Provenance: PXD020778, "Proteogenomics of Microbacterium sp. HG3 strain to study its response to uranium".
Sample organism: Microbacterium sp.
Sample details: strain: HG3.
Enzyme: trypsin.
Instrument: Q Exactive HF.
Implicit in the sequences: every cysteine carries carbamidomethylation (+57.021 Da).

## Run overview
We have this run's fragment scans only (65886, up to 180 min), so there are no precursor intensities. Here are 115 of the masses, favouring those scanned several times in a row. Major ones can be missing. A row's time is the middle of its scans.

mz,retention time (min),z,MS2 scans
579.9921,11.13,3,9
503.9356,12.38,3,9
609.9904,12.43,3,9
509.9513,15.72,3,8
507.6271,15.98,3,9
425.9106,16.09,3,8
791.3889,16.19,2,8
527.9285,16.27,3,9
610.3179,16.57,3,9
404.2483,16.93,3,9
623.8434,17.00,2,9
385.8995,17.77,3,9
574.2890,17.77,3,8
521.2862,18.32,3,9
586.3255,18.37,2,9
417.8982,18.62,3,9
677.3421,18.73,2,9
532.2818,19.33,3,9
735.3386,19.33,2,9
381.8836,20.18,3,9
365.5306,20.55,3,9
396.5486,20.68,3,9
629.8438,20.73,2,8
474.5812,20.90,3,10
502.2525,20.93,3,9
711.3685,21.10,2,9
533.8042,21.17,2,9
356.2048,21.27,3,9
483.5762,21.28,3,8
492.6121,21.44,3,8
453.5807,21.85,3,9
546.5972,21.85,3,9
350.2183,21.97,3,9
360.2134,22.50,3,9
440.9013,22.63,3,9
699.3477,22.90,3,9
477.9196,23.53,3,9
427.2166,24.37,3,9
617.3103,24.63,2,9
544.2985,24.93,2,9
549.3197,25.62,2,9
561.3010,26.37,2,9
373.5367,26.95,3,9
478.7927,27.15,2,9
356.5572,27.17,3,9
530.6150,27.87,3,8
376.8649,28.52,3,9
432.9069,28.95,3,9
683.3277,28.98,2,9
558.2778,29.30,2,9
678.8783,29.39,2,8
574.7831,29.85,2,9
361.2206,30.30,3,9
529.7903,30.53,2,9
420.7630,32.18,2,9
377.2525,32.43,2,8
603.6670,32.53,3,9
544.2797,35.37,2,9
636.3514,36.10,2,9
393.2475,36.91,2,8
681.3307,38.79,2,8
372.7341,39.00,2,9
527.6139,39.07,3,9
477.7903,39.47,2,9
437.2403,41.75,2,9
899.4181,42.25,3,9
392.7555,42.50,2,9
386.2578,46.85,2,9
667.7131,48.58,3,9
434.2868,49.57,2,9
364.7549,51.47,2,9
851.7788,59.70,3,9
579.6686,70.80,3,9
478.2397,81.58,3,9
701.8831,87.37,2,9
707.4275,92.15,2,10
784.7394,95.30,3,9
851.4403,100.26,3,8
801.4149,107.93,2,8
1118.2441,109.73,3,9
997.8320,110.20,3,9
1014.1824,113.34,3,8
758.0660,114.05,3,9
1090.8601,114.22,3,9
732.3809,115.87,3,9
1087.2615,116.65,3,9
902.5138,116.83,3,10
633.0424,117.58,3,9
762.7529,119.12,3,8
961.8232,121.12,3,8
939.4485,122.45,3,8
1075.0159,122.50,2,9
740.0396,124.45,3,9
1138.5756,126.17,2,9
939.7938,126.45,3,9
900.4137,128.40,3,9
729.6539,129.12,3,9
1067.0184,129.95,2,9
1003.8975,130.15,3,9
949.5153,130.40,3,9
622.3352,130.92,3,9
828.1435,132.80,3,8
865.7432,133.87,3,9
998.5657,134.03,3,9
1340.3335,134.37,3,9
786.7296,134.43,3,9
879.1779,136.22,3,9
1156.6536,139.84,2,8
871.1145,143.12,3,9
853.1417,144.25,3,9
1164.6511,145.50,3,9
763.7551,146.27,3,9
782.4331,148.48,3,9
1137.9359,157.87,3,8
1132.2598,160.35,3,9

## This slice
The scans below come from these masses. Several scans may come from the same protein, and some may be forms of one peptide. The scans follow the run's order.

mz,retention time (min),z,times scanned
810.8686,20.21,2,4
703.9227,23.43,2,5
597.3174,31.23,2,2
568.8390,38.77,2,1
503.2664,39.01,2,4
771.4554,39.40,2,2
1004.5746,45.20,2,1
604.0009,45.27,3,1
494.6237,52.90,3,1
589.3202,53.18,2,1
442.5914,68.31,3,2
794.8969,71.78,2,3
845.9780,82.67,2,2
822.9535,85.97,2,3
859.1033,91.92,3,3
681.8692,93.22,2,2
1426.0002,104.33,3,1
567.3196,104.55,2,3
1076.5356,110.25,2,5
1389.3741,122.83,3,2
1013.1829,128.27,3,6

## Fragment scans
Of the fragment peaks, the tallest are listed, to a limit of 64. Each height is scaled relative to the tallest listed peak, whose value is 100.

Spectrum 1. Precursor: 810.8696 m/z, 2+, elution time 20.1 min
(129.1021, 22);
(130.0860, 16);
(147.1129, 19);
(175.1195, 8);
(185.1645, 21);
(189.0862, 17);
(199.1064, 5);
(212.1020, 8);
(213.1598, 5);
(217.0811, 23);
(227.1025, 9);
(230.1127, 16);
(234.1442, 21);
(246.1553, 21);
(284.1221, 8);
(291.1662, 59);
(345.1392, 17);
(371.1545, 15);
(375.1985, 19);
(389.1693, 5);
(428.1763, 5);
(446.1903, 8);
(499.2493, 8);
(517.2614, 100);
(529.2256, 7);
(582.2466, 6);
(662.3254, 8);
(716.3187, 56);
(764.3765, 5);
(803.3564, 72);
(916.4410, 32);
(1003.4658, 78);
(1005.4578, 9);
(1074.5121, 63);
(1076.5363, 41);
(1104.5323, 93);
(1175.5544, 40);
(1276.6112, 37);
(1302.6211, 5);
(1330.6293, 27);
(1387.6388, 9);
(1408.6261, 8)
Peaks accounted for: 175.1195 y1; 189.0862 a2; 199.1064 internal PE-CO; 212.1020 internal QT-H2O; 217.0811 b2; 227.1025 internal PE; 230.1127 internal QT; 246.1553 y2; 345.1392 b3; 375.1985 y3; 428.1763 b4-H2O; 446.1903 b4; 529.2256 b5-H2O; 716.3187 y6; 803.3564 y7; 916.4410 y8; 1003.4658 y9; 1074.5121 y10; 1175.5544 y11; 1276.6112 y12; 1387.6388 y13-NH3
Plausible peptides:
1) SEQTTASLSPEDEAR, very strong
Probably mixed in: LVDDYRGEGVPEGSK, 2+, precursor 810.90. Ions: 147.1129 y1; 213.1598 b2; 234.1442 y2; 291.1662 y3; 517.2614 y5; 1005.4578 b9; 1104.5323 b10; 1330.6293 b12; 1408.6261 y13

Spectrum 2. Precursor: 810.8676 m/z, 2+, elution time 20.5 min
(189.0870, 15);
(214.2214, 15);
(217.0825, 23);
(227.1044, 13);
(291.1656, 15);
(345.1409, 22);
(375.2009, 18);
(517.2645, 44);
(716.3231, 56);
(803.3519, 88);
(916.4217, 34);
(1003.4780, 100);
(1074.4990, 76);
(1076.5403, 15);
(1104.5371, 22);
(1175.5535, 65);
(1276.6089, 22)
Same precursor as scan 1 and at about the same time. Shared peaks include scan 1's y3, y6, y7, y8, y9, y10, y11 and y12.
Peaks accounted for: 189.0870 a2; 217.0825 b2; 227.1044 internal PE; 345.1409 b3; 375.2009 y3; 716.3231 y6; 803.3519 y7; 916.4217 y8; 1003.4780 y9; 1074.4990 y10; 1175.5535 y11; 1276.6089 y12
Plausible peptides:
1) SEQTTASLSPEDEAR, very strong

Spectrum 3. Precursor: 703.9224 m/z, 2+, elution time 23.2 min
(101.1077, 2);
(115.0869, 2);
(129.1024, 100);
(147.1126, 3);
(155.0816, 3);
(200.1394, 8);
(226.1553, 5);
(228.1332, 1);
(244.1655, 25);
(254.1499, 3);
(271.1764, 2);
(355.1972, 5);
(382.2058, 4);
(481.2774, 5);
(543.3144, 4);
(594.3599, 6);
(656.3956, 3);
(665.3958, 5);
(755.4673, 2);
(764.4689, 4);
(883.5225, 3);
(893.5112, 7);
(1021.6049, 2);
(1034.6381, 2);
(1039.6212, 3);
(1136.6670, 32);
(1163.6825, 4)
Peaks accounted for: 101.1077 imm. K; 115.0869 a2; 129.1024 y1-H2O; 147.1126 y1; 226.1553 y2-H2O; 244.1655 y2; 254.1499 b3-NH3; 271.1764 b3; 355.1972 y3-H2O; 382.2058 internal PGVQ; 481.2774 internal PGVQV; 543.3144 y5; 594.3599 internal PGVQVI; 656.3956 y6; 755.4673 y7; 883.5225 y8; 1021.6049 y10-H2O; 1034.6381 b11; 1039.6212 y10; 1136.6670 y11; 1163.6825 b12
Plausible peptides:
1) AAKPGVQVIAVEPK, very strong

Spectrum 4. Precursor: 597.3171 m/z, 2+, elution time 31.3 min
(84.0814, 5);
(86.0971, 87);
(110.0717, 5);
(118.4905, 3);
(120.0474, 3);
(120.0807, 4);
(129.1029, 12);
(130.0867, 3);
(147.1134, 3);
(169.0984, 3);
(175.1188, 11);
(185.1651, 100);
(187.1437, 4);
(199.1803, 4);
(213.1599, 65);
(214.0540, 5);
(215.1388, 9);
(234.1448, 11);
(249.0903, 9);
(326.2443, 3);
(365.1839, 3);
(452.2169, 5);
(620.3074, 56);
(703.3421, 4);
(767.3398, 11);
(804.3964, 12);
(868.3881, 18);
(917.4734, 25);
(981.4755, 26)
Peaks accounted for: 84.0814 imm. K-NH3; 86.0971 imm. L/I; 129.1029 y1-H2O; 130.0867 y1-NH3; 147.1134 y1; 169.0984 internal PA; 185.1651 a2; 187.1437 internal LT-CO; 213.1599 b2; 215.1388 internal LT; 234.1448 y2; 249.0903 internal TM(ox); 326.2443 b3; 365.1839 y3; 452.2169 y4; 620.3074 y6; 703.3421 y7-CH4SO; 767.3398 y7; 804.3964 y8-CH4SO; 868.3881 y8; 917.4734 y9-CH4SO; 981.4755 y9
Plausible peptides:
1) VILTM(ox)PASMSK, very strong

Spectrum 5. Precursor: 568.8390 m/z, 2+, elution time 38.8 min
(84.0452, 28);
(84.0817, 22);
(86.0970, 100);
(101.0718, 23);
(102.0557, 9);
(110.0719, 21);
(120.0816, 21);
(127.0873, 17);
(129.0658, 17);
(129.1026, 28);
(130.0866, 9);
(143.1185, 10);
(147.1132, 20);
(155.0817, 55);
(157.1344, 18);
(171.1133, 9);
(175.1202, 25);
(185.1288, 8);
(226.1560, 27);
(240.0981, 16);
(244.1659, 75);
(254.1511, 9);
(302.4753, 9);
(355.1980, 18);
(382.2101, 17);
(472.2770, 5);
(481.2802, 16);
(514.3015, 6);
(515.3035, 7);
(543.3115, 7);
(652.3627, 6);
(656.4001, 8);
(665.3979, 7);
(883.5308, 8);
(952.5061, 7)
Against scan 3, this peptide measures about 270.17 Da lighter. Shared peaks include that scan's y1, y2, y5, y6 and y8.
Peaks accounted for: 84.0452 imm. E-H2O; 84.0817 imm. K-NH3; 86.0970 imm. L/I; 101.0718 imm. Q; 102.0557 imm. E; 127.0873 a2; 129.1026 y1-H2O; 130.0866 y1-NH3; 143.1185 internal AV-CO; 147.1132 y1; 155.0817 b2; 157.1344 internal IA-CO; 171.1133 internal AV; 185.1288 internal IA; 226.1560 a3; 244.1659 y2; 254.1511 b3; 355.1980 y3-H2O; 382.2101 b4; 472.2770 y4; 481.2802 b5; 543.3115 y5; 656.4001 y6; 665.3979 b7; 883.5308 y8
Plausible peptides:
1) PGVQVIAVEPK, very strong

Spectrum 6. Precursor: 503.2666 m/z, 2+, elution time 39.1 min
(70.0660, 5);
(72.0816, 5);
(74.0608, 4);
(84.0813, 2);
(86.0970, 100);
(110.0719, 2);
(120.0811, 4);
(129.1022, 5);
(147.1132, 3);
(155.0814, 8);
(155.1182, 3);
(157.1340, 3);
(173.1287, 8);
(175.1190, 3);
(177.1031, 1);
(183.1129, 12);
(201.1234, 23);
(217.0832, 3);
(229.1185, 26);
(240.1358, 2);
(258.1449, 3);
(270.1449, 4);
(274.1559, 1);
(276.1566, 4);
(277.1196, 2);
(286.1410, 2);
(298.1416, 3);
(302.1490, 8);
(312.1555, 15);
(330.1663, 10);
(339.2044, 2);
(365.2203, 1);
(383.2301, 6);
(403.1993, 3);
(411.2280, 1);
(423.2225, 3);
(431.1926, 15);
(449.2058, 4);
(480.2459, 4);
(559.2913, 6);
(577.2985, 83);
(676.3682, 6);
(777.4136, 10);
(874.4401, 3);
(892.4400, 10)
Peaks accounted for: 70.0660 imm. P; 72.0816 imm. V; 74.0608 imm. T; 84.0813 imm. K-NH3; 86.0970 imm. L/I; 120.0811 imm. F; 129.1022 y1-H2O; 147.1132 y1; 155.0814 internal PG; 201.1234 a2; 217.0832 internal DT; 229.1185 b2; 258.1449 y2-H2O; 276.1566 y2; 277.1196 internal FE; 302.1490 internal PGF; 312.1555 b3-H2O; 330.1663 b3; 411.2280 b4-H2O; 423.2225 y3; 431.1926 internal PGFE; 480.2459 y4; 559.2913 y5-H2O; 577.2985 y5; 676.3682 y6; 777.4136 y7; 874.4401 y8-H2O; 892.4400 y8
Plausible peptides:
1) IDTVPGFEK, very strong

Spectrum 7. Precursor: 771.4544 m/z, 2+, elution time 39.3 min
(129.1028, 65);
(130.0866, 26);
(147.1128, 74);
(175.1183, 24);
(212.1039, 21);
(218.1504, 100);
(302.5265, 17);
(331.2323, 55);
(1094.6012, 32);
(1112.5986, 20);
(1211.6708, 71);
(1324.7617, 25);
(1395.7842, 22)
Peaks accounted for: 129.1028 y1-H2O; 130.0866 y1-NH3; 147.1128 y1; 218.1504 y2; 331.2323 y3; 1094.6012 b11-H2O; 1112.5986 b11; 1211.6708 b12; 1324.7617 b13; 1395.7842 b14
Plausible peptides:
1) LNRVTEGLGATVLAK, strong

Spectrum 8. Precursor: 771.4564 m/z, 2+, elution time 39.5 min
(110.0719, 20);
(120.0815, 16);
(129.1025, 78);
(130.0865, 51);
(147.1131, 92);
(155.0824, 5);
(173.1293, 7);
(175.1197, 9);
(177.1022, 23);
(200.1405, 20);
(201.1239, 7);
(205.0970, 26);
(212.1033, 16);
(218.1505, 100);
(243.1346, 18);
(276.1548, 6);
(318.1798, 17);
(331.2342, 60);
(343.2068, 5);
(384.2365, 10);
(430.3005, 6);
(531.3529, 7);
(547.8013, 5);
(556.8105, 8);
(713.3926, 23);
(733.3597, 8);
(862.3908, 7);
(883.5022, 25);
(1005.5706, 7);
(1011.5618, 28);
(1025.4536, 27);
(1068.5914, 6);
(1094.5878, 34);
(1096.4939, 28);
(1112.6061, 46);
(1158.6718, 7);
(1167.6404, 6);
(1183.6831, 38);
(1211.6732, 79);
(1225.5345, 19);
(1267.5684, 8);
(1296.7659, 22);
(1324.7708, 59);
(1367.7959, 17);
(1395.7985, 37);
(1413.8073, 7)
Same precursor as scan 7 and at about the same time. Shared peaks include that scan's b11, b12, b13, b14, y1, y2 and y3.
Peaks accounted for: 129.1025 y1-H2O; 130.0865 y1-NH3; 147.1131 y1; 200.1405 a2; 201.1239 y2-NH3; 218.1505 y2; 331.2342 y3; 384.2365 b3; 430.3005 y4; 531.3529 y5; 547.8013 b11-H2O 2+; 556.8105 b11 2+; 713.3926 b6; 883.5022 b8; 1011.5618 b10; 1094.5878 b11-H2O; 1112.6061 b11; 1158.6718 y12; 1183.6831 a12; 1211.6732 b12; 1296.7659 y13-H2O; 1324.7708 b13; 1367.7959 a14; 1395.7985 b14
Plausible peptides:
1) LNRVTEGLGATVLAK, very strong
Probably mixed in: GFLEAYEEGRDEK, 2+, precursor 771.86. Ions: 205.0970 b2; 276.1548 y2; 318.1798 b3; 862.3908 y7; 1025.4536 y8; 1096.4939 y9; 1225.5345 y10; 1267.5684 b11

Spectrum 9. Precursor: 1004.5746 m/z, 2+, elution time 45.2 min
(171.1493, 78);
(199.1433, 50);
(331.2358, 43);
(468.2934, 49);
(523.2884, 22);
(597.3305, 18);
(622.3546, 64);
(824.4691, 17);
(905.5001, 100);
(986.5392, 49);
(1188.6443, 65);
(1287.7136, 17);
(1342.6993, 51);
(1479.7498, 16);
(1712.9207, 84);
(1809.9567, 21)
Peaks accounted for: 171.1493 a2; 199.1433 b2; 331.2358 y3; 468.2934 y4; 523.2884 internal PPGTGI; 597.3305 y5; 824.4691 y7; 905.5001 y17 2+; 1188.6443 y10; 1287.7136 y11; 1712.9207 y16
Plausible peptides:
1) VVPPGTGIVHQVNIEHLAK, strong

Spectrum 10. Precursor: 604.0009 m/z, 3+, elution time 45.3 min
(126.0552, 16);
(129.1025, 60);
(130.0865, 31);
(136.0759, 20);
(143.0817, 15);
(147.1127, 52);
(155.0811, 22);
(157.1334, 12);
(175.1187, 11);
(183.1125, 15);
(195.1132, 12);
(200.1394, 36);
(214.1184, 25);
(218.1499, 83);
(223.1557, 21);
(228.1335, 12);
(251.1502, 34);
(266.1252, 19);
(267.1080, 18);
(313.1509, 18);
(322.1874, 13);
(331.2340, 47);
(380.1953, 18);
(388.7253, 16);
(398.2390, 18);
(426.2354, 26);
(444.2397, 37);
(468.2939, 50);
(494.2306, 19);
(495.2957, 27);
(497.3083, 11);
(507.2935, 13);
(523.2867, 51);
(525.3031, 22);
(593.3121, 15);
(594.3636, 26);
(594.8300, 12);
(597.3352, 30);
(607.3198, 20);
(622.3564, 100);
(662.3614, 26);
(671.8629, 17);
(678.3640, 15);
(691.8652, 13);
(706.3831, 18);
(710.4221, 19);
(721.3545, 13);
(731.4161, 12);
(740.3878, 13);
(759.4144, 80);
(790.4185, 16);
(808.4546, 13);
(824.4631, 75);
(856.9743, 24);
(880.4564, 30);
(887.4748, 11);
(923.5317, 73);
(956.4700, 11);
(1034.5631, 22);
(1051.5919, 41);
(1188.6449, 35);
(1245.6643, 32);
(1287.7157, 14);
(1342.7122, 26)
Relative to scan 9, the neutral mass is about 198.15 Da lighter. The peaks in common include scan 9's y3, y4, y5, y7, y10 and y11.
Peaks accounted for: 129.1025 y1-H2O; 130.0865 y1-NH3; 147.1127 y1; 155.0811 internal PG; 195.1132 b2; 200.1394 y2-H2O; 214.1184 internal VN; 218.1499 y2; 223.1557 internal HL-CO; 228.1335 internal QV; 251.1502 internal HL; 266.1252 internal HQ; 267.1080 internal EH; 313.1509 internal PGTG; 322.1874 internal HLA; 331.2340 y3; 380.1953 internal IEH; 426.2354 internal PGTGI; 444.2397 b9 2+; 468.2939 y4; 495.2957 a6; 523.2867 b6; 525.3031 internal PGTGIV; 594.3636 a7; 594.8300 y10 2+; 597.3352 y5; 622.3564 b7; 671.8629 b13 2+; 710.4221 y6; 731.4161 a8; 740.3878 b14 2+; 759.4144 b8; 808.4546 y15 2+; 824.4631 y7; 856.9743 y16 2+; 887.4748 b9; 923.5317 y8; 1034.5631 y9-NH3; 1051.5919 y9; 1188.6449 y10; 1287.7157 y11; 1342.7122 b13
Plausible peptides:
1) PPGTGIVHQVNIEHLAK, very strong

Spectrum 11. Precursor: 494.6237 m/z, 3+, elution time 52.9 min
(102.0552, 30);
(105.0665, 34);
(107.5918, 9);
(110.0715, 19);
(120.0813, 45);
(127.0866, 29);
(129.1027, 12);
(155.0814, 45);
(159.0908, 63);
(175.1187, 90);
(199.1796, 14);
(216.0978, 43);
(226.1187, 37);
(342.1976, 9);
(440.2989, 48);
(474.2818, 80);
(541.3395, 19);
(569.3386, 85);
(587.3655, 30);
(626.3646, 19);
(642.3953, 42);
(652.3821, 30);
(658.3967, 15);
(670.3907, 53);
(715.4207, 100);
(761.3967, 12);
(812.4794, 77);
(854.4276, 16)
Peaks accounted for: 102.0552 imm. E; 127.0866 b2-NH3 2+; 155.0814 internal PG; 159.0908 imm. W; 175.1187 y1; 226.1187 internal PGA; 440.2989 b4; 474.2818 y3; 569.3386 b5; 587.3655 y4; 642.3953 a6; 652.3821 b6-H2O; 658.3967 y5; 670.3907 b6; 715.4207 y6; 812.4794 y7
Plausible peptides:
1) RIVAETPGAIWIR, very strong

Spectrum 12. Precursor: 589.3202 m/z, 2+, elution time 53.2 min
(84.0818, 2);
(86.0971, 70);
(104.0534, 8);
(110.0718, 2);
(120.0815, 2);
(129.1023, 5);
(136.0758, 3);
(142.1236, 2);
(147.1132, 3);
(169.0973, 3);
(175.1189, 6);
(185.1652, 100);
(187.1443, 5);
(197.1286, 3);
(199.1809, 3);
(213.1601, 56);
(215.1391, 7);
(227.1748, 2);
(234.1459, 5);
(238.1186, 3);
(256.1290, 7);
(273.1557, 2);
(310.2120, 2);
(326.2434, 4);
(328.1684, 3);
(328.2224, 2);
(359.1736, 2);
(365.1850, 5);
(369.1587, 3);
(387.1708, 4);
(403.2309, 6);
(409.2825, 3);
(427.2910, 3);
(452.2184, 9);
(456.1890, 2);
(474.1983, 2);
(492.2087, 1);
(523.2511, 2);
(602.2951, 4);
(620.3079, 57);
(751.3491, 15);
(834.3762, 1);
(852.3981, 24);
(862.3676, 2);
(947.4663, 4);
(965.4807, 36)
Relative to scan 4, this peptide measures about 15.99 Da lighter. Recurring here: that scan's b2, b3, y1, y2, y3, y4 and y6. Moved by the same mass: scan 4's y7 to 751.3491, y8 to 852.3981, y9 to 965.4807.
Peaks accounted for: 84.0818 imm. K-NH3; 86.0971 imm. L/I; 104.0534 imm. M; 129.1023 y1-H2O; 147.1132 y1; 169.0973 internal PA; 185.1652 a2; 187.1443 internal LT-CO; 197.1286 internal LT-H2O; 199.1809 internal IL-CO; 213.1601 b2; 215.1391 internal LT; 227.1748 internal IL; 234.1459 y2; 238.1186 internal PAS-H2O; 256.1290 internal PAS; 310.2120 internal ILT-H2O; 326.2434 b3; 328.2224 internal ILT; 365.1850 y3; 387.1708 internal MPAS; 409.2825 b4-H2O; 427.2910 b4; 452.2184 y4; 523.2511 y5; 602.2951 y6-H2O; 620.3079 y6; 751.3491 y7; 852.3981 y8; 947.4663 y9-H2O; 965.4807 y9
Plausible peptides:
1) VILTMPASMSK, very strong

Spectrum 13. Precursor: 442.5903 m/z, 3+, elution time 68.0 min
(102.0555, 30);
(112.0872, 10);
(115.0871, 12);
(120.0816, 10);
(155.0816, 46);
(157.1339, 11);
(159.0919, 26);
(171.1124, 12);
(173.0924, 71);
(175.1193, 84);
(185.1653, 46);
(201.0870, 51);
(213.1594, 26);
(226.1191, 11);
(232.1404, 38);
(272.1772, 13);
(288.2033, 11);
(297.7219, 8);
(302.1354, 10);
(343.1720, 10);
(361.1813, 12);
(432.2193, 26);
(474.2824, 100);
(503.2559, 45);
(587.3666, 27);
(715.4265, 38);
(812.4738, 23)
Against scan 11, the neutral mass is about 156.10 Da lighter. Shared peaks include that scan's y1, y3, y4, y6 and y7.
Peaks accounted for: 102.0555 imm. E; 112.0872 imm. R-NH3; 155.0816 internal PG; 159.0919 imm. W; 171.1124 internal VA; 173.0924 internal AE-CO; 175.1193 y1; 185.1653 a2; 201.0870 internal AE; 213.1594 b2; 226.1191 internal PGA; 288.2033 y2; 302.1354 internal AET; 474.2824 y3; 587.3666 y4; 715.4265 y6; 812.4738 y7
Plausible peptides:
1) IVAETPGAIWIR, very strong

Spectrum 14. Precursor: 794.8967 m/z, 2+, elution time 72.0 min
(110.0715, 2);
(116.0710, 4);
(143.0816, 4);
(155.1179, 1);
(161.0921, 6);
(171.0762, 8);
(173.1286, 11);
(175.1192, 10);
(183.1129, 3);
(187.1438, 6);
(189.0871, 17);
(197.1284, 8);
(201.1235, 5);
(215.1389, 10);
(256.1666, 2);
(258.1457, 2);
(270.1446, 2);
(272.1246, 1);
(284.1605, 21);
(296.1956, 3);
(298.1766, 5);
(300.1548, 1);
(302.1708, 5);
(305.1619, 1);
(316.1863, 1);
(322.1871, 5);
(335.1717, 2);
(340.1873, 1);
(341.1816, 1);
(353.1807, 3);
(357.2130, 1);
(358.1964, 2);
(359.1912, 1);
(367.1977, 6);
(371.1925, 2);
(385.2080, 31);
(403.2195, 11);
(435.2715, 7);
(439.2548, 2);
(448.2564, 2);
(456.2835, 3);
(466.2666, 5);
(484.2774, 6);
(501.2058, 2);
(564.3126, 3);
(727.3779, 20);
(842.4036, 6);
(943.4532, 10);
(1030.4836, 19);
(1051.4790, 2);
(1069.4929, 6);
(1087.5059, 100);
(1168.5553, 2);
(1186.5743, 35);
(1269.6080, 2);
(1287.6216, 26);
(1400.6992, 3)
Peaks accounted for: 161.0921 a2; 171.0762 b2-H2O; 173.1286 internal TV-CO; 175.1192 y1; 183.1129 internal TV-H2O; 187.1438 internal TL-CO; 189.0871 b2; 197.1284 internal TL-H2O; 201.1235 internal TV; 215.1389 internal TL; 258.1457 internal TVG; 284.1605 b3-H2O; 298.1766 internal TLT-H2O; 302.1708 b3; 305.1619 y2-NH3; 316.1863 internal TLT; 322.1871 y2; 385.2080 b4-H2O; 403.2195 b4; 435.2715 y3; 484.2774 b5-H2O; 564.3126 y4; 727.3779 y5; 842.4036 y6; 943.4532 y7; 1030.4836 y8; 1069.4929 y9-H2O; 1087.5059 y9; 1168.5553 y10-H2O; 1186.5743 y10; 1269.6080 y11-H2O; 1287.6216 y11; 1400.6992 y12
Plausible peptides:
1) STLTVGSTDYEIFR, very strong

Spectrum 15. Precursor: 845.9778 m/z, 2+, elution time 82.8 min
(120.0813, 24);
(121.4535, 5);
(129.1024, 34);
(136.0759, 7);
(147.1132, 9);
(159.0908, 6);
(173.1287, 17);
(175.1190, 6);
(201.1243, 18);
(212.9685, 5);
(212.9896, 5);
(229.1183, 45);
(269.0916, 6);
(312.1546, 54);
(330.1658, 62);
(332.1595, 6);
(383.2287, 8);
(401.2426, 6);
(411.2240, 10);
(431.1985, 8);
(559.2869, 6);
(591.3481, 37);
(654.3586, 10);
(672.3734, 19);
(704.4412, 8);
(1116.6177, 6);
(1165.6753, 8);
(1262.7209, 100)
Against scan 6, the neutral mass is about 685.42 Da heavier. The peaks in common include scan 6's b2, b3 and y1. Moved by the same mass: that scan's y4 to 1165.6753 (y10 here), y5 to 1262.7209 (y11 here).
Peaks accounted for: 120.0813 imm. F; 129.1024 y1-H2O; 147.1132 y1; 201.1243 a2; 229.1183 b2; 312.1546 b3-H2O; 330.1658 b3; 332.1595 internal PFS; 411.2240 b4-H2O; 559.2869 internal PGFEK; 591.3481 y5; 672.3734 internal PGFEKL; 704.4412 y6; 1165.6753 y10; 1262.7209 y11
Plausible peptides:
1) IDTVPGFEKLPFSLK, very strong

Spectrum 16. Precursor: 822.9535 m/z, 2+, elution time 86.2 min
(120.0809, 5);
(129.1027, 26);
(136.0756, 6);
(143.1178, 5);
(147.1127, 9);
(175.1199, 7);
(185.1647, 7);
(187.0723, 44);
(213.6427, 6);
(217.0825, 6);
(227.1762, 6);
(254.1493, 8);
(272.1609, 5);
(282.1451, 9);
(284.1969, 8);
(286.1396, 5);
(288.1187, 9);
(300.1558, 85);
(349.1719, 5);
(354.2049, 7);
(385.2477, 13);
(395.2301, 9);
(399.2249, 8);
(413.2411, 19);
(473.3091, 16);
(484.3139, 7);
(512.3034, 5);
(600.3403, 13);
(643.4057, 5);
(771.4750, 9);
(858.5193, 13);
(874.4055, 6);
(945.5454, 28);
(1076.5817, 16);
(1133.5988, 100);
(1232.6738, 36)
Peaks accounted for: 129.1027 y1-H2O; 147.1127 y1; 187.0723 b2; 227.1762 internal LL; 272.1609 a3; 282.1451 b3-H2O; 284.1969 internal GLL; 300.1558 b3; 385.2477 y4-NH3; 395.2301 b4-H2O; 413.2411 b4; 473.3091 y5; 484.3139 a5; 512.3034 b5; 643.4057 y7; 771.4750 y9; 858.5193 y10; 945.5454 y11; 1076.5817 y12; 1133.5988 y13; 1232.6738 y14
Plausible peptides:
1) EGLLVGMSSGAAVAAALK, very strong

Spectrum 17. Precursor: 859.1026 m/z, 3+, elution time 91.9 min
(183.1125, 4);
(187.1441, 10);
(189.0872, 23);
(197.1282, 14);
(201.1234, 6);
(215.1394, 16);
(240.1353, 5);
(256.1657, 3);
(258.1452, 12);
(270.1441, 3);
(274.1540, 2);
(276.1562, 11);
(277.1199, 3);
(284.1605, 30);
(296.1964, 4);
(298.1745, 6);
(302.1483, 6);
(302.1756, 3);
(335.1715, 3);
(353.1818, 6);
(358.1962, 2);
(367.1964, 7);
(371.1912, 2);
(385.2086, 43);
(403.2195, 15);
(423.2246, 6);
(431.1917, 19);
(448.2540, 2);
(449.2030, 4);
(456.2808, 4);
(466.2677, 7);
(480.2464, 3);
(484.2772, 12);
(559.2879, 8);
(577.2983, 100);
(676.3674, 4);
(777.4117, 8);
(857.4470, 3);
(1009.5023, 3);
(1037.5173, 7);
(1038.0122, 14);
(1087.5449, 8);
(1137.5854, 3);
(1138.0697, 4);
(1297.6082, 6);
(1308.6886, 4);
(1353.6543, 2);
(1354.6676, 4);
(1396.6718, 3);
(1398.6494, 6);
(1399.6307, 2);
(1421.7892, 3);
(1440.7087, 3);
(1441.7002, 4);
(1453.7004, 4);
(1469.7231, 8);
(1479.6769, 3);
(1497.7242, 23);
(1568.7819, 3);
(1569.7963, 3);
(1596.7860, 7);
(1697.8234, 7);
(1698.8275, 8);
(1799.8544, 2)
Compared with scan 14, the neutral mass is about 986.51 Da heavier. The peaks in common include that scan's b2 and b4. Shifted by that mass: scan 14's y2 to 1308.6886 (y11 here), y3 to 1421.7892 (y12 here).
Peaks accounted for: 183.1125 internal TV-H2O; 187.1441 internal TL-CO; 189.0872 b2; 197.1282 internal VP; 201.1234 internal TV; 215.1394 internal TL; 258.1452 y2-H2O; 276.1562 y2; 277.1199 internal FE; 284.1605 b3-H2O; 298.1745 internal TVP; 302.1483 internal PGF; 385.2086 b4-H2O; 403.2195 b4; 423.2246 y3; 431.1917 internal PGFE; 480.2464 y4; 484.2772 b5-H2O; 559.2879 y5-H2O; 577.2983 y5; 676.3674 y6; 777.4117 y7; 857.4470 y14 2+; 1037.5173 y18 2+; 1038.0122 y18 2+ M+1; 1308.6886 y11; 1396.6718 b13-H2O; 1421.7892 y12
Plausible peptides:
1) STLTVGSTDYEIFRIDTVPGFEK, very strong

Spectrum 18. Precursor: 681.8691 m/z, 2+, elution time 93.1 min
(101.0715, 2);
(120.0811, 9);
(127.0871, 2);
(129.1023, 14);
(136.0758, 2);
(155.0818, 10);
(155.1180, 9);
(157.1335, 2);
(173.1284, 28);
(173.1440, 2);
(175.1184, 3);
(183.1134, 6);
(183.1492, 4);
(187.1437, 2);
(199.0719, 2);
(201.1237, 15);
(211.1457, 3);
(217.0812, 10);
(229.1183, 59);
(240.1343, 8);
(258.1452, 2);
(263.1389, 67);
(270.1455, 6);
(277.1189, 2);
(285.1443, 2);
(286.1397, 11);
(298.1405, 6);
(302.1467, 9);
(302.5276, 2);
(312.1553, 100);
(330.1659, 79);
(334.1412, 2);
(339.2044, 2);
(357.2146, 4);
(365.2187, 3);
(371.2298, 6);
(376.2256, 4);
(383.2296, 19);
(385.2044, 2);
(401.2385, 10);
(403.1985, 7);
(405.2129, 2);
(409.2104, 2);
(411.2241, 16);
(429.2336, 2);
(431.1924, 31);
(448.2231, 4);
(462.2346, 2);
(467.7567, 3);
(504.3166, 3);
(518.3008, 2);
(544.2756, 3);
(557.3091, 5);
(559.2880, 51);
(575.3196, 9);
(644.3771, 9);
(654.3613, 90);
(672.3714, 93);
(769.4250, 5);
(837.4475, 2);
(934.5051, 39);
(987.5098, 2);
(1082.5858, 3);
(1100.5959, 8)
Compared with scan 15, the neutral mass is about 328.22 Da lighter. The peaks in common include scan 15's b2 and b3. Shifted by that mass: scan 15's y5 to 263.1389 (y2 here), y6 to 376.2256 (y3 here), y10 to 837.4475 (y7 here), y11 to 934.5051 (y8 here).
Peaks accounted for: 120.0811 imm. F; 127.0871 internal PG-CO; 155.0818 internal PG; 183.1492 internal LP-CO; 199.0719 internal DT-H2O; 201.1237 a2; 211.1457 internal LP; 217.0812 internal DT; 229.1183 b2; 240.1343 internal EK-H2O; 258.1452 internal EK; 263.1389 y2; 277.1189 internal FE; 312.1553 b3-H2O; 330.1659 b3; 334.1412 internal GFE; 371.2298 internal EKL; 376.2256 y3; 401.2385 a4; 405.2129 internal FEK; 411.2241 b4-H2O; 429.2336 b4; 431.1924 internal PGFE; 462.2346 internal GFEK; 467.7567 y8 2+; 504.3166 y4; 518.3008 internal FEKL; 559.2880 internal PGFEK; 672.3714 internal PGFEKL; 837.4475 y7; 934.5051 y8; 987.5098 b9; 1082.5858 b10-H2O; 1100.5959 b10
Plausible peptides:
1) IDTVPGFEKLPF, very strong

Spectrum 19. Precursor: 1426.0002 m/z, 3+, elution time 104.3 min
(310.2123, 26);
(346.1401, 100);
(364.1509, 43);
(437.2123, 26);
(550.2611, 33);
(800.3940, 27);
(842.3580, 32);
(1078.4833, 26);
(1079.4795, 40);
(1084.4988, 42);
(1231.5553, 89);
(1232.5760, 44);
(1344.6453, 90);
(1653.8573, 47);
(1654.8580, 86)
Peaks accounted for: 310.2123 internal PLV; 346.1401 b3-H2O; 364.1509 b3; 437.2123 internal PGGPQ; 550.2611 y6; 842.3580 y8; 1084.4988 y11; 1231.5553 y12; 1344.6453 y13; 1653.8573 y16; 1654.8580 y16 M+1
Plausible peptides:
1) DFTLPGGPQSYIYDASM(ox)NYQAEGTPLVIFGGKEYGSGSSR, weak

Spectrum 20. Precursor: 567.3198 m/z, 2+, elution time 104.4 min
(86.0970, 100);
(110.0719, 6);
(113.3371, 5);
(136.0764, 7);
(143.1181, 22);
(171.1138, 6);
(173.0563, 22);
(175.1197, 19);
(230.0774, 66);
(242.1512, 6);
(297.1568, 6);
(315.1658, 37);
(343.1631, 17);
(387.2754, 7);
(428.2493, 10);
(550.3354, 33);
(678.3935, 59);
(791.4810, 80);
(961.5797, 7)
Peaks accounted for: 86.0970 imm. L/I; 136.0764 imm. Y; 143.1181 internal GI-CO; 171.1138 internal GI; 173.0563 b2; 175.1197 y1; 230.0774 b3; 242.1512 internal LQ; 315.1658 a4; 343.1631 b4; 387.2754 y3; 550.3354 y4; 678.3935 y5; 791.4810 y6; 961.5797 y8
Plausible peptides:
1) N(deam)GGILQYVLR, very strong

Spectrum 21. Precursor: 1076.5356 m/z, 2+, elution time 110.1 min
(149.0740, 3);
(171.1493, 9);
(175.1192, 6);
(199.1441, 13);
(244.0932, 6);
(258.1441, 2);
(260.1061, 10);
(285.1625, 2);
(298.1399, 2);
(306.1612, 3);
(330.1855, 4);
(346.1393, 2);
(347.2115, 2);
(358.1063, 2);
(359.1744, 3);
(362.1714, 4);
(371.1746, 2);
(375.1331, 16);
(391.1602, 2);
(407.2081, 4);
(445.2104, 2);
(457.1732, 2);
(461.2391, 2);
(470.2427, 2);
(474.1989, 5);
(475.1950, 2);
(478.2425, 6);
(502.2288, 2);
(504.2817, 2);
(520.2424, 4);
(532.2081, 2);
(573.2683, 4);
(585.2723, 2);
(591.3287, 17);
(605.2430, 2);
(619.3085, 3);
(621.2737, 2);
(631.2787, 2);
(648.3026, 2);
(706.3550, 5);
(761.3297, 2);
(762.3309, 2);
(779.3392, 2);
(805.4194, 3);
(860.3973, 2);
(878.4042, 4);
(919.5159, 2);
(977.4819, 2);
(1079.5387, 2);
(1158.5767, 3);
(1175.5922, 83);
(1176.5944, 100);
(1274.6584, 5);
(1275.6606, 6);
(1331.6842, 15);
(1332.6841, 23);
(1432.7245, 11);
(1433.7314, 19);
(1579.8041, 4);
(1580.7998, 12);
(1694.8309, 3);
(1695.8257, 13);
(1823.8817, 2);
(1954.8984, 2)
Peaks accounted for: 171.1493 a2; 175.1192 y1; 199.1441 b2; 244.0932 internal QD; 258.1441 internal TGV; 260.1061 internal MQ; 306.1612 y2; 330.1855 b3; 359.1744 internal VMQ; 371.1746 internal PCI; 375.1331 internal MQD; 391.1602 internal QDF; 407.2081 y3; 470.2427 internal VPCI; 474.1989 internal VMQD; 478.2425 y4; 573.2683 b5; 585.2723 internal PCIVD; 591.3287 y5; 706.3550 y6; 805.4194 y7; 860.3973 b8-H2O; 878.4042 b8; 977.4819 b9; 1158.5767 y10-NH3; 1175.5922 y10; 1176.5944 y10 M+1; 1274.6584 y11; 1275.6606 y11 M+1; 1331.6842 y12; 1332.6841 y12 M+1; 1432.7245 y13; 1579.8041 y14; 1694.8309 y15
Plausible peptides:
1) VVMQDFTGVPCIVDLATMR, very strong

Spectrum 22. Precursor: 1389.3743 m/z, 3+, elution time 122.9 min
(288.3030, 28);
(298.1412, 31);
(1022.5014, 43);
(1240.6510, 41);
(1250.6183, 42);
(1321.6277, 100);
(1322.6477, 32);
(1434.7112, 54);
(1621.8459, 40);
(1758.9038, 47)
Peaks accounted for: 298.1412 internal PAE; 1022.5014 y9; 1240.6510 b13; 1250.6183 y11; 1321.6277 y12; 1434.7112 y13
Plausible peptides:
1) EAVTALGGDANKINPLSPAEMVIDHSVIADLFGSENALER isolated at M+2, weak

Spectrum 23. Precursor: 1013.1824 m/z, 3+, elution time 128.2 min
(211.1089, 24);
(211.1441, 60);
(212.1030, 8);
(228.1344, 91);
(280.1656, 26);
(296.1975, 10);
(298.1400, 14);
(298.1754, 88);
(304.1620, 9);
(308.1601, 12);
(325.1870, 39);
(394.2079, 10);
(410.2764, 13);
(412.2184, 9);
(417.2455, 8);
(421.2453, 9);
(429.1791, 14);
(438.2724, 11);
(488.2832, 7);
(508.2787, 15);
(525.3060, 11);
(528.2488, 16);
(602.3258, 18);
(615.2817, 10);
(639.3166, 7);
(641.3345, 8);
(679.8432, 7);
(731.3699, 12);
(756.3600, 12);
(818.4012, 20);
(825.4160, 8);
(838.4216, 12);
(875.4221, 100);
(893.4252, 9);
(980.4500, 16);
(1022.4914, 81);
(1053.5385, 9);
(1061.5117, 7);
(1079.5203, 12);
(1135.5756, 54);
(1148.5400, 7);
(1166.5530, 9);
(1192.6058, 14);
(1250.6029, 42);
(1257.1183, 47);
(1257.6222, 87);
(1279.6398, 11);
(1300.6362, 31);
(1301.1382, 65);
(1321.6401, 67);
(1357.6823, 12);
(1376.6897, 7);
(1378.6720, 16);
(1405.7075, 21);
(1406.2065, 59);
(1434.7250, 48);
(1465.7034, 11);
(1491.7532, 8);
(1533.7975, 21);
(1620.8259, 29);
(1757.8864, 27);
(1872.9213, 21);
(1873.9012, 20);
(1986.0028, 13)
Peaks accounted for: 211.1089 b2-NH3; 211.1441 internal PL; 212.1030 internal NP; 228.1344 b2; 280.1656 internal PLS-H2O; 298.1400 internal PAE; 298.1754 internal PLS; 304.1620 y2; 308.1601 b3-NH3; 325.1870 b3; 410.2764 a4; 412.2184 internal NPLS; 417.2455 y3; 421.2453 b4-NH3; 429.1791 internal PAEM; 438.2724 b4; 488.2832 y4; 508.2787 b5-NH3; 525.3060 b5; 528.2488 internal PAEMV; 602.3258 y5; 641.3345 internal PAEMVI; 731.3699 y6; 818.4012 y7; 875.4221 y8; 1022.4914 y9; 1135.5756 y10; 1250.6029 y11; 1257.1183 y23 2+; 1257.6222 y23 2+ M+1; 1300.6362 y24 2+; 1301.1382 y24 2+ M+1; 1321.6401 y12; 1405.7075 y26 2+; 1406.2065 y26 2+ M+1; 1434.7250 y13; 1533.7975 y14; 1620.8259 y15; 1757.8864 y16; 1872.9213 y17; 1986.0028 y18
Plausible peptides:
1) INPLSPAEMVIDHSVIADLFGSENALER, very strong

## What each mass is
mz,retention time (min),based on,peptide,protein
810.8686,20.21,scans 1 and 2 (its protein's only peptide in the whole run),SEQTTASLSPEDEAR,Divalent metal cation transporter (A0AAJ5VC38) (rests on one peptide)
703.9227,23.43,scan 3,AAKPGVQVIAVEPK,cysK
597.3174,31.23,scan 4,VILTM(ox)PASMSK,cysK
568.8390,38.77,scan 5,PGVQVIAVEPK,cysK
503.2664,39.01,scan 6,IDTVPGFEK,Aconitate hydratase A (A0AAD3X587)
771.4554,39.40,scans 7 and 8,LNRVTEGLGATVLAK,cysK
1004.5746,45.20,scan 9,VVPPGTGIVHQVNIEHLAK,Aconitate hydratase A (A0AAD3X587)
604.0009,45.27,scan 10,PPGTGIVHQVNIEHLAK,Aconitate hydratase A (A0AAD3X587)
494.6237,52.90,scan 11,RIVAETPGAIWIR,cysK
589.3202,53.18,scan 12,VILTMPASMSK,cysK
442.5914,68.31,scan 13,IVAETPGAIWIR,cysK
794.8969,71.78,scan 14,STLTVGSTDYEIFR,Aconitate hydratase A (A0AAD3X587)
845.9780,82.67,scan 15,IDTVPGFEKLPFSLK,Aconitate hydratase A (A0AAD3X587)
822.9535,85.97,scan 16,EGLLVGMSSGAAVAAALK,cysK
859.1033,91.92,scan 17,STLTVGSTDYEIFRIDTVPGFEK,Aconitate hydratase A (A0AAD3X587)
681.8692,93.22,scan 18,IDTVPGFEKLPF,Aconitate hydratase A (A0AAD3X587)
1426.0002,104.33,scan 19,DFTLPGGPQSYIYDASM(ox)NYQAEGTPLVIFGGKEYGSGSSR (uncertain),"Aconitate hydratase A (A0AAD3X587), if the peptide is right"
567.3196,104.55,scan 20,N(deam)GGILQYVLR,Aconitate hydratase A (A0AAD3X587)
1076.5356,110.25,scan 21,VVMQDFTGVPCIVDLATMR,Aconitate hydratase A (A0AAD3X587)
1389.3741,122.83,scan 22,EAVTALGGDANKINPLSPAEMVIDHSVIADLFGSENALER isolated at M+2 (uncertain),"Aconitate hydratase A (A0AAD3X587), if the peptide is right"
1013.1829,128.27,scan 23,INPLSPAEMVIDHSVIADLFGSENALER,Aconitate hydratase A (A0AAD3X587)

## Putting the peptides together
- Scans 3, 4, 5, 7, 8, 11, 12, 13 and 16: 7 peptides of Cysteine synthase (cysK, A0AAJ5SL78, Microbacterium maritypicum). These scans cover residues 20-34, 91-101, 132-144, 193-206 and 260-277 of its 312 residues.
- Scans 6, 9, 10, 14, 15, 17, 18, 20, 21 and 23: 10 peptides of Aconitate hydratase A (F6W70_08850, A0AAD3X587, Microbacterium maritypicum). These scans cover residues 11-39, 82-100, 113-140, 168-186 and 932-941 of its 944 residues. Scans 19 and 22 may belong here too.